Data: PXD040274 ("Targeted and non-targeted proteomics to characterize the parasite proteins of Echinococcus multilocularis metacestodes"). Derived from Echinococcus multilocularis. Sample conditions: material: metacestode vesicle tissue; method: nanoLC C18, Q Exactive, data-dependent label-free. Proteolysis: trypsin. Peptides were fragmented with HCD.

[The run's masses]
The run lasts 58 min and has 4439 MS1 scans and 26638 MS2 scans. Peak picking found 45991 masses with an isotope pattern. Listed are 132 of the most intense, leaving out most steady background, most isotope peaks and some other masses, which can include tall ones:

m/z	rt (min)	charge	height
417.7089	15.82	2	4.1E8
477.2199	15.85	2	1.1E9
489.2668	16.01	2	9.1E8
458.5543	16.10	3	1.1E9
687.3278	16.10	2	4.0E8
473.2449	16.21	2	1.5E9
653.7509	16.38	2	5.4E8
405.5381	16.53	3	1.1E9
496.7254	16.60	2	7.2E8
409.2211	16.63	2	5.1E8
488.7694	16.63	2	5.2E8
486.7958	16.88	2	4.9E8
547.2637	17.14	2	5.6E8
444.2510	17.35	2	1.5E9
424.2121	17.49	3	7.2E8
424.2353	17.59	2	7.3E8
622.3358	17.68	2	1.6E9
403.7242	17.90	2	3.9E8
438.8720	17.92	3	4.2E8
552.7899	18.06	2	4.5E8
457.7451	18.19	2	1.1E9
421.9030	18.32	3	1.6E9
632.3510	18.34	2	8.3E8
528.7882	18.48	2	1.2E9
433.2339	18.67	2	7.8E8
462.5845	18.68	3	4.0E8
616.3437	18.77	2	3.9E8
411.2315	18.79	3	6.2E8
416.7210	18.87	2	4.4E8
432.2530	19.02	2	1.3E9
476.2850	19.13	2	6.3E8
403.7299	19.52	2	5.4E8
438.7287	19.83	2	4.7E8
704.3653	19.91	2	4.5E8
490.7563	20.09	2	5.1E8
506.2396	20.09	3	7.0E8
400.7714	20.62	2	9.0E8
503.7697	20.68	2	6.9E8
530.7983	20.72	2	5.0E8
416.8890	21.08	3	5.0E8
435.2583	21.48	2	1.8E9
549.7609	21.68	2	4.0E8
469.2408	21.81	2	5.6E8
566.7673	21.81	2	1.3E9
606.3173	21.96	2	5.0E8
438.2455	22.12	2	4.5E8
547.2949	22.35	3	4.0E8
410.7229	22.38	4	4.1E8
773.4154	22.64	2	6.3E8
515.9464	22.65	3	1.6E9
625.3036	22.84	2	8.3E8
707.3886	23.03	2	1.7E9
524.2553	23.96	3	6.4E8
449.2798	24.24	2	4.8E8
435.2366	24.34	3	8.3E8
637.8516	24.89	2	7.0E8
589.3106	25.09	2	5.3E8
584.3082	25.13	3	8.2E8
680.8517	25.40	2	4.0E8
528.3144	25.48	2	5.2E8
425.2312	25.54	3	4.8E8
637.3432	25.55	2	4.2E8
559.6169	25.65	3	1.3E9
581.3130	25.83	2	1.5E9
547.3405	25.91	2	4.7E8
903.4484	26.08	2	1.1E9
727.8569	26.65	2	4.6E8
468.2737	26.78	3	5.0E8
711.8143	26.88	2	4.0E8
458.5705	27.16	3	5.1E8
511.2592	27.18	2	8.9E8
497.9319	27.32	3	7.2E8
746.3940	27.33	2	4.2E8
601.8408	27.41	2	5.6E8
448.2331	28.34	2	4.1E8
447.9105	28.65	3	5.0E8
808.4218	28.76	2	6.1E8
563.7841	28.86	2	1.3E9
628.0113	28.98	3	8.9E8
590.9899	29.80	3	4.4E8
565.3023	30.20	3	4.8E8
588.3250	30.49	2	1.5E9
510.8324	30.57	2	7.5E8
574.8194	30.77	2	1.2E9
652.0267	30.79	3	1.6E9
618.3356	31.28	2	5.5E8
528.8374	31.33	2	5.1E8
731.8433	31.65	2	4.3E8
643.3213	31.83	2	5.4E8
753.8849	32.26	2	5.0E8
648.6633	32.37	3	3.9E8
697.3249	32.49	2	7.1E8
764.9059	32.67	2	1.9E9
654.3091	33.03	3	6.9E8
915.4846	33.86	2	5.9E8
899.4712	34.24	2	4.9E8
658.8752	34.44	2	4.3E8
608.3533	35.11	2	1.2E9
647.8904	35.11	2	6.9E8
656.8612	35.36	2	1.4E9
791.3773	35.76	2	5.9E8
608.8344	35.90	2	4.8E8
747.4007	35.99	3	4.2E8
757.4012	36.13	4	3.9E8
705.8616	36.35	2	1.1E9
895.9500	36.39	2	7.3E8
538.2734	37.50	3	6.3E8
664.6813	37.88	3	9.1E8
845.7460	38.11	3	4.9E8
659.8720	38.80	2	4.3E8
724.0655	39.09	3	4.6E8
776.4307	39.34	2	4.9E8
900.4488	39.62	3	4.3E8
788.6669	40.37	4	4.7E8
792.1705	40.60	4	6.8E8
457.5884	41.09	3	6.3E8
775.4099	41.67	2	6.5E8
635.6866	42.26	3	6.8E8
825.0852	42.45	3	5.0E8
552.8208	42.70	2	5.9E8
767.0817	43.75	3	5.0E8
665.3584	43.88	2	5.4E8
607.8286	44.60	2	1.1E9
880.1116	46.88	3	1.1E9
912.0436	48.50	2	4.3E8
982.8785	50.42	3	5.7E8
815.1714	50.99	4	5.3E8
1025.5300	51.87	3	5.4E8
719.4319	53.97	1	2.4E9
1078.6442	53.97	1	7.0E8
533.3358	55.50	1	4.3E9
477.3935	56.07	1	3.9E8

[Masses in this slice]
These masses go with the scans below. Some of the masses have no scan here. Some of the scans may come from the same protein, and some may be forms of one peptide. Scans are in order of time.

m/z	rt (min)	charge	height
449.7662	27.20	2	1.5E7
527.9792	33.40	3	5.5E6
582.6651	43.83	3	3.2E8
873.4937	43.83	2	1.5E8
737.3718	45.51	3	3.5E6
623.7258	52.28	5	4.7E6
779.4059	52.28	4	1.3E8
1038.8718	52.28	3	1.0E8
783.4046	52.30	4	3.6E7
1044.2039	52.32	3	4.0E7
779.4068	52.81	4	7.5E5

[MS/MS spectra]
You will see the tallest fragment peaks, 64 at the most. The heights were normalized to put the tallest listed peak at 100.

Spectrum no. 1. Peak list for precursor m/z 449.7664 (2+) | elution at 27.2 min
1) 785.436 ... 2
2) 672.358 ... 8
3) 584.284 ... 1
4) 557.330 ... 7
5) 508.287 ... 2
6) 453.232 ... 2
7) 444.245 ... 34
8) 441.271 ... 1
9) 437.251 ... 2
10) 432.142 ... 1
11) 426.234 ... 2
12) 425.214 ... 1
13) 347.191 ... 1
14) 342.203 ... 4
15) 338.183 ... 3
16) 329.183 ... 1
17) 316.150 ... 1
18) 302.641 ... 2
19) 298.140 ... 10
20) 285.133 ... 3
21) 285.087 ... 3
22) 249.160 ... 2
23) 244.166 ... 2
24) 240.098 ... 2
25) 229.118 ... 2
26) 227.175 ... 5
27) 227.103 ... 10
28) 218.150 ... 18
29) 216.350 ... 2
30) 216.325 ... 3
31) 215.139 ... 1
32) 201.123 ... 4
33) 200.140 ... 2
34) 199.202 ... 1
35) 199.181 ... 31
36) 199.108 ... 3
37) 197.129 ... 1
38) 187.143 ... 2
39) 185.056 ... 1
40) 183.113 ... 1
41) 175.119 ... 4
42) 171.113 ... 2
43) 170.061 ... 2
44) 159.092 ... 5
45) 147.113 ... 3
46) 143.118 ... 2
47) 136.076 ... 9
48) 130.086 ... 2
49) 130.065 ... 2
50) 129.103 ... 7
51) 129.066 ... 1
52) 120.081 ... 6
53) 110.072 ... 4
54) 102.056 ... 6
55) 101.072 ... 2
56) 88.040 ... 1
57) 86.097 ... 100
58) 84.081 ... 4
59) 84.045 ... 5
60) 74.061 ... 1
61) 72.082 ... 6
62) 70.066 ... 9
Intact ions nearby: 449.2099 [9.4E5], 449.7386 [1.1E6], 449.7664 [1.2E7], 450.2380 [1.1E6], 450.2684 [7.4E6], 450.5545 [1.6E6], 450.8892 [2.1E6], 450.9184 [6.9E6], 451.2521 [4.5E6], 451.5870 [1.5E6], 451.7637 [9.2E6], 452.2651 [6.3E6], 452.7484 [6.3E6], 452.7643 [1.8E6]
ID: LLDIPEAK (99%)
Source protein: Malate dehydrogenase, cytoplasmic (EmuJ_000417100, A0A068Y451)
Fragment matches: 147.11 -> y(1) | 218.15 -> y(2) | 347.19 -> y(3) | 444.25 -> y(4) | 557.33 -> y(5) | 672.36 -> y(6) | 785.44 -> y(7) | 227.18 -> b(2) | 342.20 -> b(3) | 129.10 -> y(1)-H2O | 130.09 -> y(1)-NH3 | 200.14 -> y(2)-H2O | 201.12 -> y(2)-NH3 | 329.18 -> y(3)-H2O | 426.23 -> y(4)-H2O | 199.18 -> a(2) | 199.11 -> internal-PE-CO | 227.10 -> internal-PE | 229.12 -> internal-LD | 298.14 -> internal-PEA | 70.07 -> immonium P | 84.05 -> immonium E-H2O | 84.08 -> immonium K-NH3 | 86.10 -> immonium L/I | 88.04 -> immonium D | 102.06 -> immonium E

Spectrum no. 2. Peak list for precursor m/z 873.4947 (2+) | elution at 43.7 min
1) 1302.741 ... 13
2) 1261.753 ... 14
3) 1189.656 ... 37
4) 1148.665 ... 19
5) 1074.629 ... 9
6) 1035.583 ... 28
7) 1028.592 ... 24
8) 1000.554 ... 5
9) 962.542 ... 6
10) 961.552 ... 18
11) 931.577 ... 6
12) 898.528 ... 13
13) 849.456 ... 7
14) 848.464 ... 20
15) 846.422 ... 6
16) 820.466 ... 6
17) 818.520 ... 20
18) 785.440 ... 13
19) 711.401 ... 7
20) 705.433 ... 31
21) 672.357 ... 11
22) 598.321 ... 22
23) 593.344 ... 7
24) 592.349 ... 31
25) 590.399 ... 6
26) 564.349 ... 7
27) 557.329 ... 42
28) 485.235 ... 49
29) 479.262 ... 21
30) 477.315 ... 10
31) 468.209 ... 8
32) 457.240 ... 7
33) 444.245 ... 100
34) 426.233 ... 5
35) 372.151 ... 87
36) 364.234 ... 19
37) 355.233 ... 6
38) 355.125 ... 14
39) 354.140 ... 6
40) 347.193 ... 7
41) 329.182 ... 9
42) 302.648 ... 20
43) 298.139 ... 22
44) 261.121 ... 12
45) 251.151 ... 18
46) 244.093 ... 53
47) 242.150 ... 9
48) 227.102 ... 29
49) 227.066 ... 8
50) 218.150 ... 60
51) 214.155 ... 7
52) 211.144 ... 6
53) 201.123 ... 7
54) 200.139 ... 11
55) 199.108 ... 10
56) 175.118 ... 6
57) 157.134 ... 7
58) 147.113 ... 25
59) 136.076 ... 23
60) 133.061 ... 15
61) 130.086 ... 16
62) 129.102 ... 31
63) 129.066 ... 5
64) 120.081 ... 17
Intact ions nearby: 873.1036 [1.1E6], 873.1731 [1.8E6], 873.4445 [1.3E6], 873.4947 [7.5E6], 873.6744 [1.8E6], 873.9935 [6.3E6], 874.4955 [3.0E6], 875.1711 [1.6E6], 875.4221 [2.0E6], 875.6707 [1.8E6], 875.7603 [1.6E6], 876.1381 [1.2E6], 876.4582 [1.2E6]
Compared with scan 1, the neutral mass is about 847.46 Da heavier. Shared peaks include scan 1's y(1), y(2), y(3), y(4), y(5), y(6) and y(7). Moved by the same mass: scan 1's b(2) to 1074.63 (b(9) here), b(3) to 1189.66 (b(10) here).
ID: DQQIILHLLDIPEAK (99%)
Source protein: Malate dehydrogenase, cytoplasmic (EmuJ_000417100, A0A068Y451)
Fragment matches: 147.11 -> y(1) | 218.15 -> y(2) | 347.19 -> y(3) | 444.25 -> y(4) | 557.33 -> y(5) | 672.36 -> y(6) | 785.44 -> y(7) | 898.53 -> y(8) | 1035.58 -> y(9) | 1148.67 -> y(10) | 1261.75 -> y(11) | 244.09 -> b(2) | 372.15 -> b(3) | 485.24 -> b(4) | 598.32 -> b(5) | 711.40 -> b(6) | 848.46 -> b(7) | 961.55 -> b(8) | 1074.63 -> b(9) | 1189.66 -> b(10) | 1302.74 -> b(11) | 129.10 -> y(1)-H2O | 130.09 -> y(1)-NH3 | 200.14 -> y(2)-H2O | 201.12 -> y(2)-NH3 | 329.18 -> y(3)-H2O | 426.23 -> y(4)-H2O | 227.07 -> b(2)-NH3 | 354.14 -> b(3)-H2O | 355.13 -> b(3)-NH3 | 468.21 -> b(4)-NH3 | 457.24 -> a(4) | 820.47 -> a(7) | 199.11 -> internal-PE-CO | 211.14 -> internal-IP | 214.16 -> internal-QI-CO | 227.10 -> internal-PE | 242.15 -> internal-QI | 251.15 -> internal-LH | 298.14 -> internal-PEA | 355.23 -> internal-QII | 364.23 -> internal-ILH | 477.32 -> internal-IILH | 479.26 -> internal-HLLD

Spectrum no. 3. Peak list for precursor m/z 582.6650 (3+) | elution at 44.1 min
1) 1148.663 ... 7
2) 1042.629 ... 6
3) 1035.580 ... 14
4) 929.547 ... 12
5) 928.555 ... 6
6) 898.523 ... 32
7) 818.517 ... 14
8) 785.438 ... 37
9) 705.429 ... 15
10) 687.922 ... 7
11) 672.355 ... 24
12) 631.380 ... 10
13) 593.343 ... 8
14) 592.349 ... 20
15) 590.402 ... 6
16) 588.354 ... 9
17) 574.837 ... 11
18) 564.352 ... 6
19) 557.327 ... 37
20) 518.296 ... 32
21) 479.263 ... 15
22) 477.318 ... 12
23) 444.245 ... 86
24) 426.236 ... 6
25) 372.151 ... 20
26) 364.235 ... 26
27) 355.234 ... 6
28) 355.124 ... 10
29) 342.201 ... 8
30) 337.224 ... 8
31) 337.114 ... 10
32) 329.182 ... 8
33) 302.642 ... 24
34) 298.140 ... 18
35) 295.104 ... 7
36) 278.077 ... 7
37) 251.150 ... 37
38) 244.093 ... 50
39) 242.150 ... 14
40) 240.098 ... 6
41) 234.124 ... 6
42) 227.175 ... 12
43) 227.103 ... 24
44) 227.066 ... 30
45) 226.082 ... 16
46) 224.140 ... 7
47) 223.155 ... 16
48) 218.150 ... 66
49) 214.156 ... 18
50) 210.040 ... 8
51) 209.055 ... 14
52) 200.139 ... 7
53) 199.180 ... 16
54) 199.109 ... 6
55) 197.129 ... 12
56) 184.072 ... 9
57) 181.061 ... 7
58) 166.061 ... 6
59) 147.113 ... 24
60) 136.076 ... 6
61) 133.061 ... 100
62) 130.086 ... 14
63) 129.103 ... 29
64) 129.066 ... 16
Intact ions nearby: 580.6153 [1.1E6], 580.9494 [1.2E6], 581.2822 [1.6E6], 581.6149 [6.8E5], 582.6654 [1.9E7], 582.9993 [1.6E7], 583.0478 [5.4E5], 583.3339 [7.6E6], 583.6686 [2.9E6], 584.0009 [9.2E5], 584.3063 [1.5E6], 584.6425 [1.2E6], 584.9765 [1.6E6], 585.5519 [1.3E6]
The same neutral mass as scan 2, at another charge and at about the same time. Recurring here: that scan's y(2), y(4), y(5), y(6), y(7), y(8), y(9) and y(10).
ID: DQQIILHLLDIPEAK (99%)
Source protein: Malate dehydrogenase, cytoplasmic (EmuJ_000417100, A0A068Y451)
Fragment matches: 147.11 -> y(1) | 218.15 -> y(2) | 444.25 -> y(4) | 557.33 -> y(5) | 672.36 -> y(6) | 785.44 -> y(7) | 898.52 -> y(8) | 1035.58 -> y(9) | 518.30 -> y(9)++ | 1148.66 -> y(10) | 574.84 -> y(10)++ | 631.38 -> y(11)++ | 687.92 -> y(12)++ | 244.09 -> b(2) | 372.15 -> b(3) | 129.10 -> y(1)-H2O | 130.09 -> y(1)-NH3 | 200.14 -> y(2)-H2O | 329.18 -> y(3)-H2O | 426.24 -> y(4)-H2O | 226.08 -> b(2)-H2O | 227.07 -> b(2)-NH3 | 355.12 -> b(3)-NH3 | 199.11 -> internal-PE-CO | 199.18 -> internal-II-CO | 214.16 -> internal-QI-CO | 223.16 -> internal-LH-CO | 227.10 -> internal-PE | 227.18 -> internal-II | 242.15 -> internal-QI | 251.15 -> internal-LH | 298.14 -> internal-PEA | 342.20 -> internal-LLD | 355.23 -> internal-QII | 364.24 -> internal-ILH | 477.32 -> internal-IILH | 479.26 -> internal-HLLD

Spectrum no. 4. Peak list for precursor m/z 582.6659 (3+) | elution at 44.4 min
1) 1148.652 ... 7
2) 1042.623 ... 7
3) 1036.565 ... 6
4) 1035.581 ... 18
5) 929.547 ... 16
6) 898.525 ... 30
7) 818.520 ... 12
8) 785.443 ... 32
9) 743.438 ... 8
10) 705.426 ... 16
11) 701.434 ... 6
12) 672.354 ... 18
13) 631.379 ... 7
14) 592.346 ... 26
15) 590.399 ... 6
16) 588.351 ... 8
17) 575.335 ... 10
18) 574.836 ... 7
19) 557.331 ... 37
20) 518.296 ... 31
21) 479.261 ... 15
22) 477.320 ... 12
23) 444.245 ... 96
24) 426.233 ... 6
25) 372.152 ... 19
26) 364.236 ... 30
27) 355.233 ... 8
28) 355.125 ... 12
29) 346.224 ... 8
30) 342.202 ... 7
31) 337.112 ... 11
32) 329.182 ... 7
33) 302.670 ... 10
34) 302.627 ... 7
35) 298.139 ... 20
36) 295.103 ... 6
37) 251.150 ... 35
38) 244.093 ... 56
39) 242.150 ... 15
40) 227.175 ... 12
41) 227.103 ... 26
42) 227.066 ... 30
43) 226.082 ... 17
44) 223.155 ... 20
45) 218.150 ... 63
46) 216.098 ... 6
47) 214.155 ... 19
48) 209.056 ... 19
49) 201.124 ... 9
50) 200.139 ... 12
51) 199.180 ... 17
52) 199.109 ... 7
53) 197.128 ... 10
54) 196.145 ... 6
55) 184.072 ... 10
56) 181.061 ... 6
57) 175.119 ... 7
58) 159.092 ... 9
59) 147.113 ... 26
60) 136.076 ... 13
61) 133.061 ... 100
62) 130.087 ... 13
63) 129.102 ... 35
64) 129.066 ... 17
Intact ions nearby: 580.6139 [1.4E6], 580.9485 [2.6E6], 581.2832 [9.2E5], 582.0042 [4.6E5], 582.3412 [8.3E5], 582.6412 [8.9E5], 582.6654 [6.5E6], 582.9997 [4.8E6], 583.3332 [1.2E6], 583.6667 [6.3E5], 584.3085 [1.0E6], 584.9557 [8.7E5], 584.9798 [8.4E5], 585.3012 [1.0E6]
Same neutral mass as scan 2, in a different charge state. Recurring here: scan 2's y(1), y(2), y(4), y(5), y(6), y(7), y(8) and y(9).
ID: DQQIILHLLDIPEAK (99%)
Source protein: Malate dehydrogenase, cytoplasmic (EmuJ_000417100, A0A068Y451)
Fragment matches: 147.11 -> y(1) | 218.15 -> y(2) | 444.25 -> y(4) | 557.33 -> y(5) | 672.35 -> y(6) | 785.44 -> y(7) | 898.53 -> y(8) | 1035.58 -> y(9) | 518.30 -> y(9)++ | 574.84 -> y(10)++ | 631.38 -> y(11)++ | 244.09 -> b(2) | 372.15 -> b(3) | 129.10 -> y(1)-H2O | 130.09 -> y(1)-NH3 | 200.14 -> y(2)-H2O | 201.12 -> y(2)-NH3 | 329.18 -> y(3)-H2O | 426.23 -> y(4)-H2O | 743.44 -> y(13)-NH3++ | 226.08 -> b(2)-H2O | 227.07 -> b(2)-NH3 | 355.13 -> b(3)-NH3 | 216.10 -> a(2) | 199.11 -> internal-PE-CO | 199.18 -> internal-II-CO | 214.16 -> internal-QI-CO | 223.16 -> internal-LH-CO | 227.10 -> internal-PE | 227.18 -> internal-II | 242.15 -> internal-QI | 251.15 -> internal-LH | 298.14 -> internal-PEA | 342.20 -> internal-LLD | 355.23 -> internal-QII | 364.24 -> internal-ILH | 477.32 -> internal-IILH | 479.26 -> internal-HLLD | 575.34 -> y(10)++ M+1

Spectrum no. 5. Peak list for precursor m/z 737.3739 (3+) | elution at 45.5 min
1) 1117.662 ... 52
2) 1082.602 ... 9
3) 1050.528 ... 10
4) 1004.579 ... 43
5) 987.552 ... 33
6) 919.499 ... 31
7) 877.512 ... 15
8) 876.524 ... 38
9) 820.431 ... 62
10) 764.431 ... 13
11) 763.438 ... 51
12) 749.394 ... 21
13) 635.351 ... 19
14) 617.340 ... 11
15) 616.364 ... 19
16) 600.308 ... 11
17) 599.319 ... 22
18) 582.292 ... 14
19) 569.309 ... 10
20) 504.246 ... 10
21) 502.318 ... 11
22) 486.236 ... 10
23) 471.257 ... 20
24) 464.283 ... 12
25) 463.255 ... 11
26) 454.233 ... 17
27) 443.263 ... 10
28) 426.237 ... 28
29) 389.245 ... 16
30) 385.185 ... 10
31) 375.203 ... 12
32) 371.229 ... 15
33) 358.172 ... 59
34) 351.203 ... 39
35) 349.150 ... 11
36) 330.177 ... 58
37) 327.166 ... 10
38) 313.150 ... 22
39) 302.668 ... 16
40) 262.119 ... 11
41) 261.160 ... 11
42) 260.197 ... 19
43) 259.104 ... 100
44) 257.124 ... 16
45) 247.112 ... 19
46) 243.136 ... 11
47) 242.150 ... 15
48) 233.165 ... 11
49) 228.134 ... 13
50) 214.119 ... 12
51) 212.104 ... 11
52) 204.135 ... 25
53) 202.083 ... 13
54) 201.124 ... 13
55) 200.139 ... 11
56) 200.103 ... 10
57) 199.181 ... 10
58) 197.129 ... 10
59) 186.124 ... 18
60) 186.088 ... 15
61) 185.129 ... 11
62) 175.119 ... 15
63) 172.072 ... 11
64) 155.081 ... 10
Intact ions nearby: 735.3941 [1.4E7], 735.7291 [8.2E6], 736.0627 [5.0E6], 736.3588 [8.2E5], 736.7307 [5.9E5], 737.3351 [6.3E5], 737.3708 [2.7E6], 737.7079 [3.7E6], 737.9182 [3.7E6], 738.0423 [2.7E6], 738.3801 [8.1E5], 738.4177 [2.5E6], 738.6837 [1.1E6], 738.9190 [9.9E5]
ID: GAAGQIAYNLSNMVANGNLFGK (99%)
Source protein: Malate dehydrogenase, cytoplasmic (EmuJ_000417100, A0A068Y451)
Fragment matches: 204.14 -> y(2) | 351.20 -> y(3) | 464.28 -> y(4) | 635.35 -> y(6) | 749.39 -> y(7) | 375.20 -> y(7)++ | 820.43 -> y(8) | 919.50 -> y(9) | 1050.53 -> y(10) | 200.10 -> b(3) | 257.12 -> b(4) | 385.19 -> b(5) | 569.31 -> b(7) | 186.12 -> y(2)-H2O | 349.15 -> internal-AYN

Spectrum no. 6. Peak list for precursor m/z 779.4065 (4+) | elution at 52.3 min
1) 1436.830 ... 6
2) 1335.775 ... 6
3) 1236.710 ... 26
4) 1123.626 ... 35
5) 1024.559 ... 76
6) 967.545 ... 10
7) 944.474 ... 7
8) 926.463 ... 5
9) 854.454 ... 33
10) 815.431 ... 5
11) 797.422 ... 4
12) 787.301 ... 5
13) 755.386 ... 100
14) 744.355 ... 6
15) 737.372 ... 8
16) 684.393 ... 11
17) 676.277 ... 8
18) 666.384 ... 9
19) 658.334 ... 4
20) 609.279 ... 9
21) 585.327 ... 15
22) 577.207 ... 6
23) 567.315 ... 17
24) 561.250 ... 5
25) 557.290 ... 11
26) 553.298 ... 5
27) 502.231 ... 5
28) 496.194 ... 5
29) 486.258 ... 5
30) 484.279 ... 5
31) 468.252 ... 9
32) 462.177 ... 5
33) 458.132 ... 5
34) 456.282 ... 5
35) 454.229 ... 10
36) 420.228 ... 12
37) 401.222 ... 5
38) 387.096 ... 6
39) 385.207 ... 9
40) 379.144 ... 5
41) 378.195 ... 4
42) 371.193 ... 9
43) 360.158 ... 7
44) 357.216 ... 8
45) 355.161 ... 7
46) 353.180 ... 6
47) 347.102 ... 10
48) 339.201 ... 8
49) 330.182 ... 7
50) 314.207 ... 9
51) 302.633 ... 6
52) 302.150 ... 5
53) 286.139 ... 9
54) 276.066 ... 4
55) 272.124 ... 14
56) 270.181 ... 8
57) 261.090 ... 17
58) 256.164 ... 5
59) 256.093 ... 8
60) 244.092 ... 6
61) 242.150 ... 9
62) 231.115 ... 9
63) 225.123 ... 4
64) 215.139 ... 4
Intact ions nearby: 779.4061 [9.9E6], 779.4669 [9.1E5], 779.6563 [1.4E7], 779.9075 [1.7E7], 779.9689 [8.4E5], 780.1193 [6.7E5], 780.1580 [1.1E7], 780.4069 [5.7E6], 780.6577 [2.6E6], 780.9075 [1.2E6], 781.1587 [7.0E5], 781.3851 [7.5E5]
ID: TVLDGVVMELQDC[+57.0215]AFTVLVGIVPTHC[+57.0215]LK (99%)
Source protein: Malate dehydrogenase, cytoplasmic (EmuJ_000417100, A0A068Y451)
Fragment matches: 420.23 -> y(3) | 557.29 -> y(4) | 658.33 -> y(5) | 755.39 -> y(6) | 378.20 -> y(6)++ | 854.45 -> y(7) | 967.55 -> y(8) | 484.28 -> y(8)++ | 1024.56 -> y(9) | 1123.63 -> y(10) | 1236.71 -> y(11) | 1335.78 -> y(12) | 1436.83 -> y(13) | 314.21 -> b(3) | 486.26 -> b(5) | 585.33 -> b(6) | 684.39 -> b(7) | 815.43 -> b(8) | 944.47 -> b(9) | 737.37 -> y(6)-H2O | 567.32 -> b(6)-H2O | 666.38 -> b(7)-H2O | 797.42 -> b(8)-H2O | 926.46 -> b(9)-H2O | 231.12 -> internal-VM | 242.15 -> internal-LQ | 244.09 -> internal-QD | 256.16 -> internal-GVV | 261.09 -> internal-ME | 270.18 -> internal-LVG | 272.12 -> internal-DGV | 276.07 -> internal-DC[+57.0215] | 286.14 -> internal-LDG | 330.18 -> internal-VVM | 347.10 -> internal-DC[+57.0215]A | 353.18 -> internal-ELQ-H2O | 360.16 -> internal-VME | 371.19 -> internal-ELQ | 379.14 -> internal-C[+57.0215]AF | 385.21 -> internal-VLDG | 496.19 -> internal-PTHC[+57.0215] | 502.23 -> internal-MELQ | 609.28 -> internal-PTHC[+57.0215]L

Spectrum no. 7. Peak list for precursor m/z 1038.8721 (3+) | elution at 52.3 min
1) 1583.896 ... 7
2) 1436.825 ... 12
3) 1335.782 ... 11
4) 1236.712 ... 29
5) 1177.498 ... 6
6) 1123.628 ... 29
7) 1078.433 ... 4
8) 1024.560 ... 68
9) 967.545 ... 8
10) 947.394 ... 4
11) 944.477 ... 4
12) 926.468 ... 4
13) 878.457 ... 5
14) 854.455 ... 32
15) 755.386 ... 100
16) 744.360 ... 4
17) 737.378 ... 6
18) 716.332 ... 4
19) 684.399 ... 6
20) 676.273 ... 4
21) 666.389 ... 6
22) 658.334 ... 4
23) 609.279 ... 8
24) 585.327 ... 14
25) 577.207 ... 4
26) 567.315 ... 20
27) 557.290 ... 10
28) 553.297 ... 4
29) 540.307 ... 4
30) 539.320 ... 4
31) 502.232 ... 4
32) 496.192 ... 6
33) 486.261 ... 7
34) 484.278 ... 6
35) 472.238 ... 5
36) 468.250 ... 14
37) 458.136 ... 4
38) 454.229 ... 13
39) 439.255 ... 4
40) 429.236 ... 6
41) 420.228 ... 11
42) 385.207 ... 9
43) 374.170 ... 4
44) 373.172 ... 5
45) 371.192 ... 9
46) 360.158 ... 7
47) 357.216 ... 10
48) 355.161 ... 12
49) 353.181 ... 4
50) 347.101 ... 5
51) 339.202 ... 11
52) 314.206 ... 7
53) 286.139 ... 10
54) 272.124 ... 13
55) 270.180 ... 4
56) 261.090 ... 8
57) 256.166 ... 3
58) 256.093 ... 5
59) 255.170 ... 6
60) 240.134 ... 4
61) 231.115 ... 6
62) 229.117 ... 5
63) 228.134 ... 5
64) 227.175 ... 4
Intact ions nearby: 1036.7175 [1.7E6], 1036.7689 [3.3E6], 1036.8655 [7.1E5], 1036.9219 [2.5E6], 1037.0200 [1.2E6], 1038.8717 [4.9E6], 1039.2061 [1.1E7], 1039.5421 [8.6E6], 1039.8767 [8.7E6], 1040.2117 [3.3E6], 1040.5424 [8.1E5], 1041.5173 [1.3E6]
Same neutral mass as scan 6, in a different charge state and at about the same time. Shared peaks include scan 6's y(7), y(8), y(8)++, y(9), y(10), y(11), y(12) and y(13).
ID: TVLDGVVMELQDC[+57.0215]AFTVLVGIVPTHC[+57.0215]LK (99%)
Source protein: Malate dehydrogenase, cytoplasmic (EmuJ_000417100, A0A068Y451)
Fragment matches: 420.23 -> y(3) | 557.29 -> y(4) | 658.33 -> y(5) | 755.39 -> y(6) | 854.46 -> y(7) | 967.55 -> y(8) | 484.28 -> y(8)++ | 1024.56 -> y(9) | 1123.63 -> y(10) | 1236.71 -> y(11) | 1335.78 -> y(12) | 1436.83 -> y(13) | 1583.90 -> y(14) | 314.21 -> b(3) | 429.24 -> b(4) | 486.26 -> b(5) | 585.33 -> b(6) | 684.40 -> b(7) | 944.48 -> b(9) | 737.38 -> y(6)-H2O | 468.25 -> b(5)-H2O | 567.32 -> b(6)-H2O | 666.39 -> b(7)-H2O | 926.47 -> b(9)-H2O | 229.12 -> internal-LD | 231.12 -> internal-VM | 256.17 -> internal-GVV | 261.09 -> internal-ME | 270.18 -> internal-LVG | 272.12 -> internal-DGV | 286.14 -> internal-LDG | 347.10 -> internal-DC[+57.0215]A | 353.18 -> internal-ELQ-H2O | 360.16 -> internal-VME | 371.19 -> internal-ELQ | 385.21 -> internal-VLDG | 502.23 -> internal-MELQ | 609.28 -> internal-PTHC[+57.0215]L

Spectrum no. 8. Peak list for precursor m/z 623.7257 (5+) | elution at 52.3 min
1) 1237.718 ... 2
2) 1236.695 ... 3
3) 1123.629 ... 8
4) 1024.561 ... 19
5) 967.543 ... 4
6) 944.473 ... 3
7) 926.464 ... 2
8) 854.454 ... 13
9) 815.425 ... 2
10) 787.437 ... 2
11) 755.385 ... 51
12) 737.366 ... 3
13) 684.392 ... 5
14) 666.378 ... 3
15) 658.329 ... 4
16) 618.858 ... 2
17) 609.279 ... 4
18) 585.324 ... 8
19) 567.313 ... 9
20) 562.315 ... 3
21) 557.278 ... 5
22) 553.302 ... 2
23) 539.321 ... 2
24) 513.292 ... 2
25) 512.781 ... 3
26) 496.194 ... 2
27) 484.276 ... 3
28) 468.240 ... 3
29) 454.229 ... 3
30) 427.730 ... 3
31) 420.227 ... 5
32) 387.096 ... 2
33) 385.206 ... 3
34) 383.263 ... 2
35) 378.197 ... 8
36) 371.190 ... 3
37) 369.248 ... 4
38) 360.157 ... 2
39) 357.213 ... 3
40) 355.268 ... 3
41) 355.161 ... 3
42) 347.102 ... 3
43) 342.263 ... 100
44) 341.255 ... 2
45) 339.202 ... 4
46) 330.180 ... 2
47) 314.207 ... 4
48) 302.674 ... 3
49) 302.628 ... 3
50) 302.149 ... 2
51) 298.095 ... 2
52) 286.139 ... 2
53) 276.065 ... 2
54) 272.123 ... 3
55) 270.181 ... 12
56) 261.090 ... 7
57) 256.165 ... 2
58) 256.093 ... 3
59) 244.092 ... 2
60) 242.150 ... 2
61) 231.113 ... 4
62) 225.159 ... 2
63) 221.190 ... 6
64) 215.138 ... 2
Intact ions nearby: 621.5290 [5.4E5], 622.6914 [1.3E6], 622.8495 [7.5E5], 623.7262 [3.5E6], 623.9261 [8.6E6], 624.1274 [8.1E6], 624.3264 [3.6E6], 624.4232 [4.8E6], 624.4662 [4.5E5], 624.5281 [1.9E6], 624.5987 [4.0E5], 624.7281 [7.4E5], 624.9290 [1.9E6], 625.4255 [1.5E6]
The same neutral mass as scan 7, in a different charge state and at about the same time. Shared peaks include scan 7's y(5), y(6), y(7), y(8), y(8)++, y(9), y(10) and y(11).
ID: TVLDGVVMELQDC[+57.0215]AFTVLVGIVPTHC[+57.0215]LK (99%)
Source protein: Malate dehydrogenase, cytoplasmic (EmuJ_000417100, A0A068Y451)
Fragment matches: 420.23 -> y(3) | 557.28 -> y(4) | 658.33 -> y(5) | 755.39 -> y(6) | 378.20 -> y(6)++ | 854.45 -> y(7) | 427.73 -> y(7)++ | 967.54 -> y(8) | 484.28 -> y(8)++ | 1024.56 -> y(9) | 512.78 -> y(9)++ | 1123.63 -> y(10) | 562.32 -> y(10)++ | 1236.70 -> y(11) | 618.86 -> y(11)++ | 314.21 -> b(3) | 585.32 -> b(6) | 684.39 -> b(7) | 815.43 -> b(8) | 944.47 -> b(9) | 737.37 -> y(6)-H2O | 468.24 -> b(5)-H2O | 567.31 -> b(6)-H2O | 666.38 -> b(7)-H2O | 926.46 -> b(9)-H2O | 787.44 -> a(8) | 231.11 -> internal-VM | 242.15 -> internal-LQ | 244.09 -> internal-QD | 256.17 -> internal-GVV | 261.09 -> internal-ME | 270.18 -> internal-LVG | 272.12 -> internal-DGV | 276.07 -> internal-DC[+57.0215] | 286.14 -> internal-LDG | 298.10 -> internal-HC[+57.0215] | 347.10 -> internal-DC[+57.0215]A | 360.16 -> internal-VME | 369.25 -> internal-VLVG | 371.19 -> internal-ELQ | 383.26 -> internal-LVGI | 385.21 -> internal-VLDG | 496.19 -> internal-PTHC[+57.0215] | 609.28 -> internal-PTHC[+57.0215]L

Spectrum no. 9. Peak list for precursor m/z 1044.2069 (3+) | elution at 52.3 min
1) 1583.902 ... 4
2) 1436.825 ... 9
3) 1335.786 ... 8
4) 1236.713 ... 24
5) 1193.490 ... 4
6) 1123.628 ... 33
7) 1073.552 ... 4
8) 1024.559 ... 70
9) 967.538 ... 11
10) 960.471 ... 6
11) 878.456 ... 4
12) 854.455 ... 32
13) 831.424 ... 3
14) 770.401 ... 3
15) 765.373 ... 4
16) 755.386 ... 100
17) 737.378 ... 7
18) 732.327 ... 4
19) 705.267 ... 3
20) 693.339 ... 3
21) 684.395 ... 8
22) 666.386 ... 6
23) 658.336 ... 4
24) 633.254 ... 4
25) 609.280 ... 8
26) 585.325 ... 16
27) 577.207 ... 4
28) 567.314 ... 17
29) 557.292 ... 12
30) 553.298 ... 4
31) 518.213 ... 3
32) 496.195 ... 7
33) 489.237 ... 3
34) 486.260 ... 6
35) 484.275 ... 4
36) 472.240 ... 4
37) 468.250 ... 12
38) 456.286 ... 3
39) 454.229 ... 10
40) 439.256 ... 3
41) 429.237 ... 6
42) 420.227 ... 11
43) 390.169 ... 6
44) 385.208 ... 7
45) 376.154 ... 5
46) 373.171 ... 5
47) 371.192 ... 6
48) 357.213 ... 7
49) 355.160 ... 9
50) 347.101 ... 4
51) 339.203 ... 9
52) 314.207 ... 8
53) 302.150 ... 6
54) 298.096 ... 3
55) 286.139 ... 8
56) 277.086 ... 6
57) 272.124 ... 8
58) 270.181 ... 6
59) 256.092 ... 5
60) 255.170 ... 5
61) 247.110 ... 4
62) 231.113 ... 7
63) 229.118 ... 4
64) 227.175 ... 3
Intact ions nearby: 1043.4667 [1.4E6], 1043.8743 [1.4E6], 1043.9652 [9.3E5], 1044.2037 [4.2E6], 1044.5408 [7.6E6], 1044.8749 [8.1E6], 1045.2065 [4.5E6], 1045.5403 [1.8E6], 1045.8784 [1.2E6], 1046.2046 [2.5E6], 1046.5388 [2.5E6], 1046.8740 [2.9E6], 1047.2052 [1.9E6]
Against scan 6, the neutral mass is about 16.00 Da heavier. Shared peaks include scan 6's y(7), y(8), y(8)++, y(9), y(10), y(11), y(12) and y(13). Moved by the same mass: that scan's b(8) to 831.42, b(9) to 960.47.
ID: TVLDGVVM[+15.9949]ELQDC[+57.0215]AFTVLVGIVPTHC[+57.0215]LK (99%)
Source protein: Malate dehydrogenase, cytoplasmic (EmuJ_000417100, A0A068Y451)
Fragment matches: 420.23 -> y(3) | 557.29 -> y(4) | 658.34 -> y(5) | 755.39 -> y(6) | 854.46 -> y(7) | 967.54 -> y(8) | 484.28 -> y(8)++ | 1024.56 -> y(9) | 1123.63 -> y(10) | 1236.71 -> y(11) | 1335.79 -> y(12) | 1436.83 -> y(13) | 1583.90 -> y(14) | 314.21 -> b(3) | 429.24 -> b(4) | 486.26 -> b(5) | 585.33 -> b(6) | 684.40 -> b(7) | 831.42 -> b(8) | 960.47 -> b(9) | 1073.55 -> b(10) | 737.38 -> y(6)-H2O | 468.25 -> b(5)-H2O | 567.31 -> b(6)-H2O | 666.39 -> b(7)-H2O | 229.12 -> internal-LD | 247.11 -> internal-VM[+15.9949] | 270.18 -> internal-LVG | 272.12 -> internal-DGV | 277.09 -> internal-M[+15.9949]E | 286.14 -> internal-LDG | 298.10 -> internal-HC[+57.0215] | 347.10 -> internal-DC[+57.0215]A | 371.19 -> internal-ELQ | 376.15 -> internal-VM[+15.9949]E | 385.21 -> internal-VLDG | 390.17 -> internal-M[+15.9949]EL | 489.24 -> internal-VM[+15.9949]EL | 496.20 -> internal-PTHC[+57.0215] | 609.28 -> internal-PTHC[+57.0215]L

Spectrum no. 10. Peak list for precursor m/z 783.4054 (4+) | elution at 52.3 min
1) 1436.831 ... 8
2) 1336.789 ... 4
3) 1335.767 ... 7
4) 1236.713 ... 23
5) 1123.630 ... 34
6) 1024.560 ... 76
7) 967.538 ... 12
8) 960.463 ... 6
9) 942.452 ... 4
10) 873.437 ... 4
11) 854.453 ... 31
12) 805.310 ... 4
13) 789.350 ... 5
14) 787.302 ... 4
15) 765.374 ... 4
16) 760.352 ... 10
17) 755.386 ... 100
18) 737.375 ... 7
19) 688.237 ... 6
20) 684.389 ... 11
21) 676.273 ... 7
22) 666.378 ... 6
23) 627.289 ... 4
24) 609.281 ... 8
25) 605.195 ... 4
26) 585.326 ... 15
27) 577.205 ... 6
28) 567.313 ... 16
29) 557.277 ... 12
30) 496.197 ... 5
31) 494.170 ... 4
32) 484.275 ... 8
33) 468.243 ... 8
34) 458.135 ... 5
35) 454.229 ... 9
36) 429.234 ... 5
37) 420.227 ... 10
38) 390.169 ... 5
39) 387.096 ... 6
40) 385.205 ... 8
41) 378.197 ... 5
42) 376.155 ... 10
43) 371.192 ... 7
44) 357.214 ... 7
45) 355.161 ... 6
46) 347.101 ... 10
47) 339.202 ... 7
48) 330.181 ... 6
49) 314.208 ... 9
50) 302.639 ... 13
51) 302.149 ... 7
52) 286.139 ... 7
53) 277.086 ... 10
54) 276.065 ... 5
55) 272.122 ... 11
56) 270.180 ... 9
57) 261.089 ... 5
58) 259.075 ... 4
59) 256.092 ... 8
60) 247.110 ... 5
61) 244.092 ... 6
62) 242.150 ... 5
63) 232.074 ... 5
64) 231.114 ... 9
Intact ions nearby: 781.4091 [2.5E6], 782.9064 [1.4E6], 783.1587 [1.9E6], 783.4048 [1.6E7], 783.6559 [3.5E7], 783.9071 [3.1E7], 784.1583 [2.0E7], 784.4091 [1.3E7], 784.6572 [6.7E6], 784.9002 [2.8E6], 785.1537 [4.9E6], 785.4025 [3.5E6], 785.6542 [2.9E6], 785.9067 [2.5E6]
The same neutral mass as scan 9, in a different charge state and at about the same time. Shared peaks include scan 9's y(7), y(8), y(8)++, y(9), y(10), y(11), y(12) and y(13).
ID: TVLDGVVM[+15.9949]ELQDC[+57.0215]AFTVLVGIVPTHC[+57.0215]LK (99%)
Source protein: Malate dehydrogenase, cytoplasmic (EmuJ_000417100, A0A068Y451)
Fragment matches: 420.23 -> y(3) | 755.39 -> y(6) | 378.20 -> y(6)++ | 854.45 -> y(7) | 967.54 -> y(8) | 484.28 -> y(8)++ | 1024.56 -> y(9) | 1123.63 -> y(10) | 1236.71 -> y(11) | 1335.77 -> y(12) | 1436.83 -> y(13) | 314.21 -> b(3) | 429.23 -> b(4) | 585.33 -> b(6) | 684.39 -> b(7) | 960.46 -> b(9) | 737.38 -> y(6)-H2O | 468.24 -> b(5)-H2O | 567.31 -> b(6)-H2O | 666.38 -> b(7)-H2O | 942.45 -> b(9)-H2O | 232.07 -> internal-C[+57.0215]A | 242.15 -> internal-LQ | 244.09 -> internal-QD | 247.11 -> internal-VM[+15.9949] | 259.08 -> internal-M[+15.9949]E-H2O | 270.18 -> internal-LVG | 272.12 -> internal-DGV | 276.07 -> internal-DC[+57.0215] | 277.09 -> internal-M[+15.9949]E | 286.14 -> internal-LDG | 347.10 -> internal-DC[+57.0215]A | 371.19 -> internal-ELQ | 376.16 -> internal-VM[+15.9949]E | 385.21 -> internal-VLDG | 390.17 -> internal-M[+15.9949]EL | 494.17 -> internal-DC[+57.0215]AF | 496.20 -> internal-PTHC[+57.0215] | 609.28 -> internal-PTHC[+57.0215]L

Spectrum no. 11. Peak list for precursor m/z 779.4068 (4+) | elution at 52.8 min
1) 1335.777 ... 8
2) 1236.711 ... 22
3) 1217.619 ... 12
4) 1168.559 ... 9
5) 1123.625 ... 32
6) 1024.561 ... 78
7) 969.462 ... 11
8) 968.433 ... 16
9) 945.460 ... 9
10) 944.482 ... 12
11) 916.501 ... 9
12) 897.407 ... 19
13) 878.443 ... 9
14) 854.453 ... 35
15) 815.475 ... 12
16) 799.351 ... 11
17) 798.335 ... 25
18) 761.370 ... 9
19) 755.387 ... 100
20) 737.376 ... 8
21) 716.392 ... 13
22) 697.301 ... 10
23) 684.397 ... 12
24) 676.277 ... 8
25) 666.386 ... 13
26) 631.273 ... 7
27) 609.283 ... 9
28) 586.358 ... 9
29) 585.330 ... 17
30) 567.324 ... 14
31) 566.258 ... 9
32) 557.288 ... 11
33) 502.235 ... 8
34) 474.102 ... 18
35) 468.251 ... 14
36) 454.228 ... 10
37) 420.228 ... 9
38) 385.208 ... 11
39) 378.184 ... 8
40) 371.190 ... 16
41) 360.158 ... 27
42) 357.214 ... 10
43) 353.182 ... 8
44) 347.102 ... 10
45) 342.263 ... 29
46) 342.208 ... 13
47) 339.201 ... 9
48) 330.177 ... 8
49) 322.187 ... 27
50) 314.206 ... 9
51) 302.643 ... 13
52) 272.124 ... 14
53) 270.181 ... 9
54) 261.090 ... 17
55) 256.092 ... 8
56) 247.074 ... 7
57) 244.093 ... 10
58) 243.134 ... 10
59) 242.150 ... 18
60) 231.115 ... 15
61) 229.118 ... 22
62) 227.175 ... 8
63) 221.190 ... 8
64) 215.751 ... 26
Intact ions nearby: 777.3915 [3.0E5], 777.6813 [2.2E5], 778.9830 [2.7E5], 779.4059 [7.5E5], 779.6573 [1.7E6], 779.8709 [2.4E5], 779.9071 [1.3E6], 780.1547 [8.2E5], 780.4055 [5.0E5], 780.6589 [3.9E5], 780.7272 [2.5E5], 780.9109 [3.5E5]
Same precursor as scan 6. Shared peaks include that scan's y(3), y(4), y(6), y(7), y(9), y(10), y(11) and y(12).
ID: TVLDGVVMELQDC[+57.0215]AFTVLVGIVPTHC[+57.0215]LK (90%)
Source protein: Malate dehydrogenase, cytoplasmic (EmuJ_000417100, A0A068Y451)
Fragment matches: 420.23 -> y(3) | 557.29 -> y(4) | 755.39 -> y(6) | 854.45 -> y(7) | 1024.56 -> y(9) | 1123.63 -> y(10) | 1236.71 -> y(11) | 1335.78 -> y(12) | 314.21 -> b(3) | 585.33 -> b(6) | 684.40 -> b(7) | 944.48 -> b(9) | 737.38 -> y(6)-H2O | 468.25 -> b(5)-H2O | 567.32 -> b(6)-H2O | 666.39 -> b(7)-H2O | 270.18 -> internal-LVG | 272.12 -> internal-DGV | 347.10 -> internal-DC[+57.0215]A | 353.18 -> internal-ELQ-H2O | 360.16 -> internal-VME | 371.19 -> internal-ELQ | 385.21 -> internal-VLDG | 502.24 -> internal-MELQ | 609.28 -> internal-PTHC[+57.0215]L

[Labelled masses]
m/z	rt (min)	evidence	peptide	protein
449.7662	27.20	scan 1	LLDIPEAK	Malate dehydrogenase, cytoplasmic (A0A068Y451)
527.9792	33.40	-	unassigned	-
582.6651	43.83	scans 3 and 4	DQQIILHLLDIPEAK	Malate dehydrogenase, cytoplasmic (A0A068Y451)
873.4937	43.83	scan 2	DQQIILHLLDIPEAK	Malate dehydrogenase, cytoplasmic (A0A068Y451)
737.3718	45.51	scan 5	GAAGQIAYNLSNMVANGNLFGK	Malate dehydrogenase, cytoplasmic (A0A068Y451)
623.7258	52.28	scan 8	TVLDGVVMELQDC[+57.0215]AFTVLVGIVPTHC[+57.0215]LK	Malate dehydrogenase, cytoplasmic (A0A068Y451)
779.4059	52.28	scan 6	TVLDGVVMELQDC[+57.0215]AFTVLVGIVPTHC[+57.0215]LK	Malate dehydrogenase, cytoplasmic (A0A068Y451)
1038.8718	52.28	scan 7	TVLDGVVMELQDC[+57.0215]AFTVLVGIVPTHC[+57.0215]LK	Malate dehydrogenase, cytoplasmic (A0A068Y451)
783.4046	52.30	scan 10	TVLDGVVM[+15.9949]ELQDC[+57.0215]AFTVLVGIVPTHC[+57.0215]LK	Malate dehydrogenase, cytoplasmic (A0A068Y451)
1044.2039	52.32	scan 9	TVLDGVVM[+15.9949]ELQDC[+57.0215]AFTVLVGIVPTHC[+57.0215]LK	Malate dehydrogenase, cytoplasmic (A0A068Y451)
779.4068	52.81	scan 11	TVLDGVVMELQDC[+57.0215]AFTVLVGIVPTHC[+57.0215]LK	Malate dehydrogenase, cytoplasmic (A0A068Y451)

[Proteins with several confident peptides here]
- Scans 1, 2, 3, 4, 5, 6, 7, 8, 9, 10 and 11: 4 peptides of Malate dehydrogenase, cytoplasmic (EmuJ_000417100, A0A068Y451). These scans cover residues 11-75 of its 332 residues.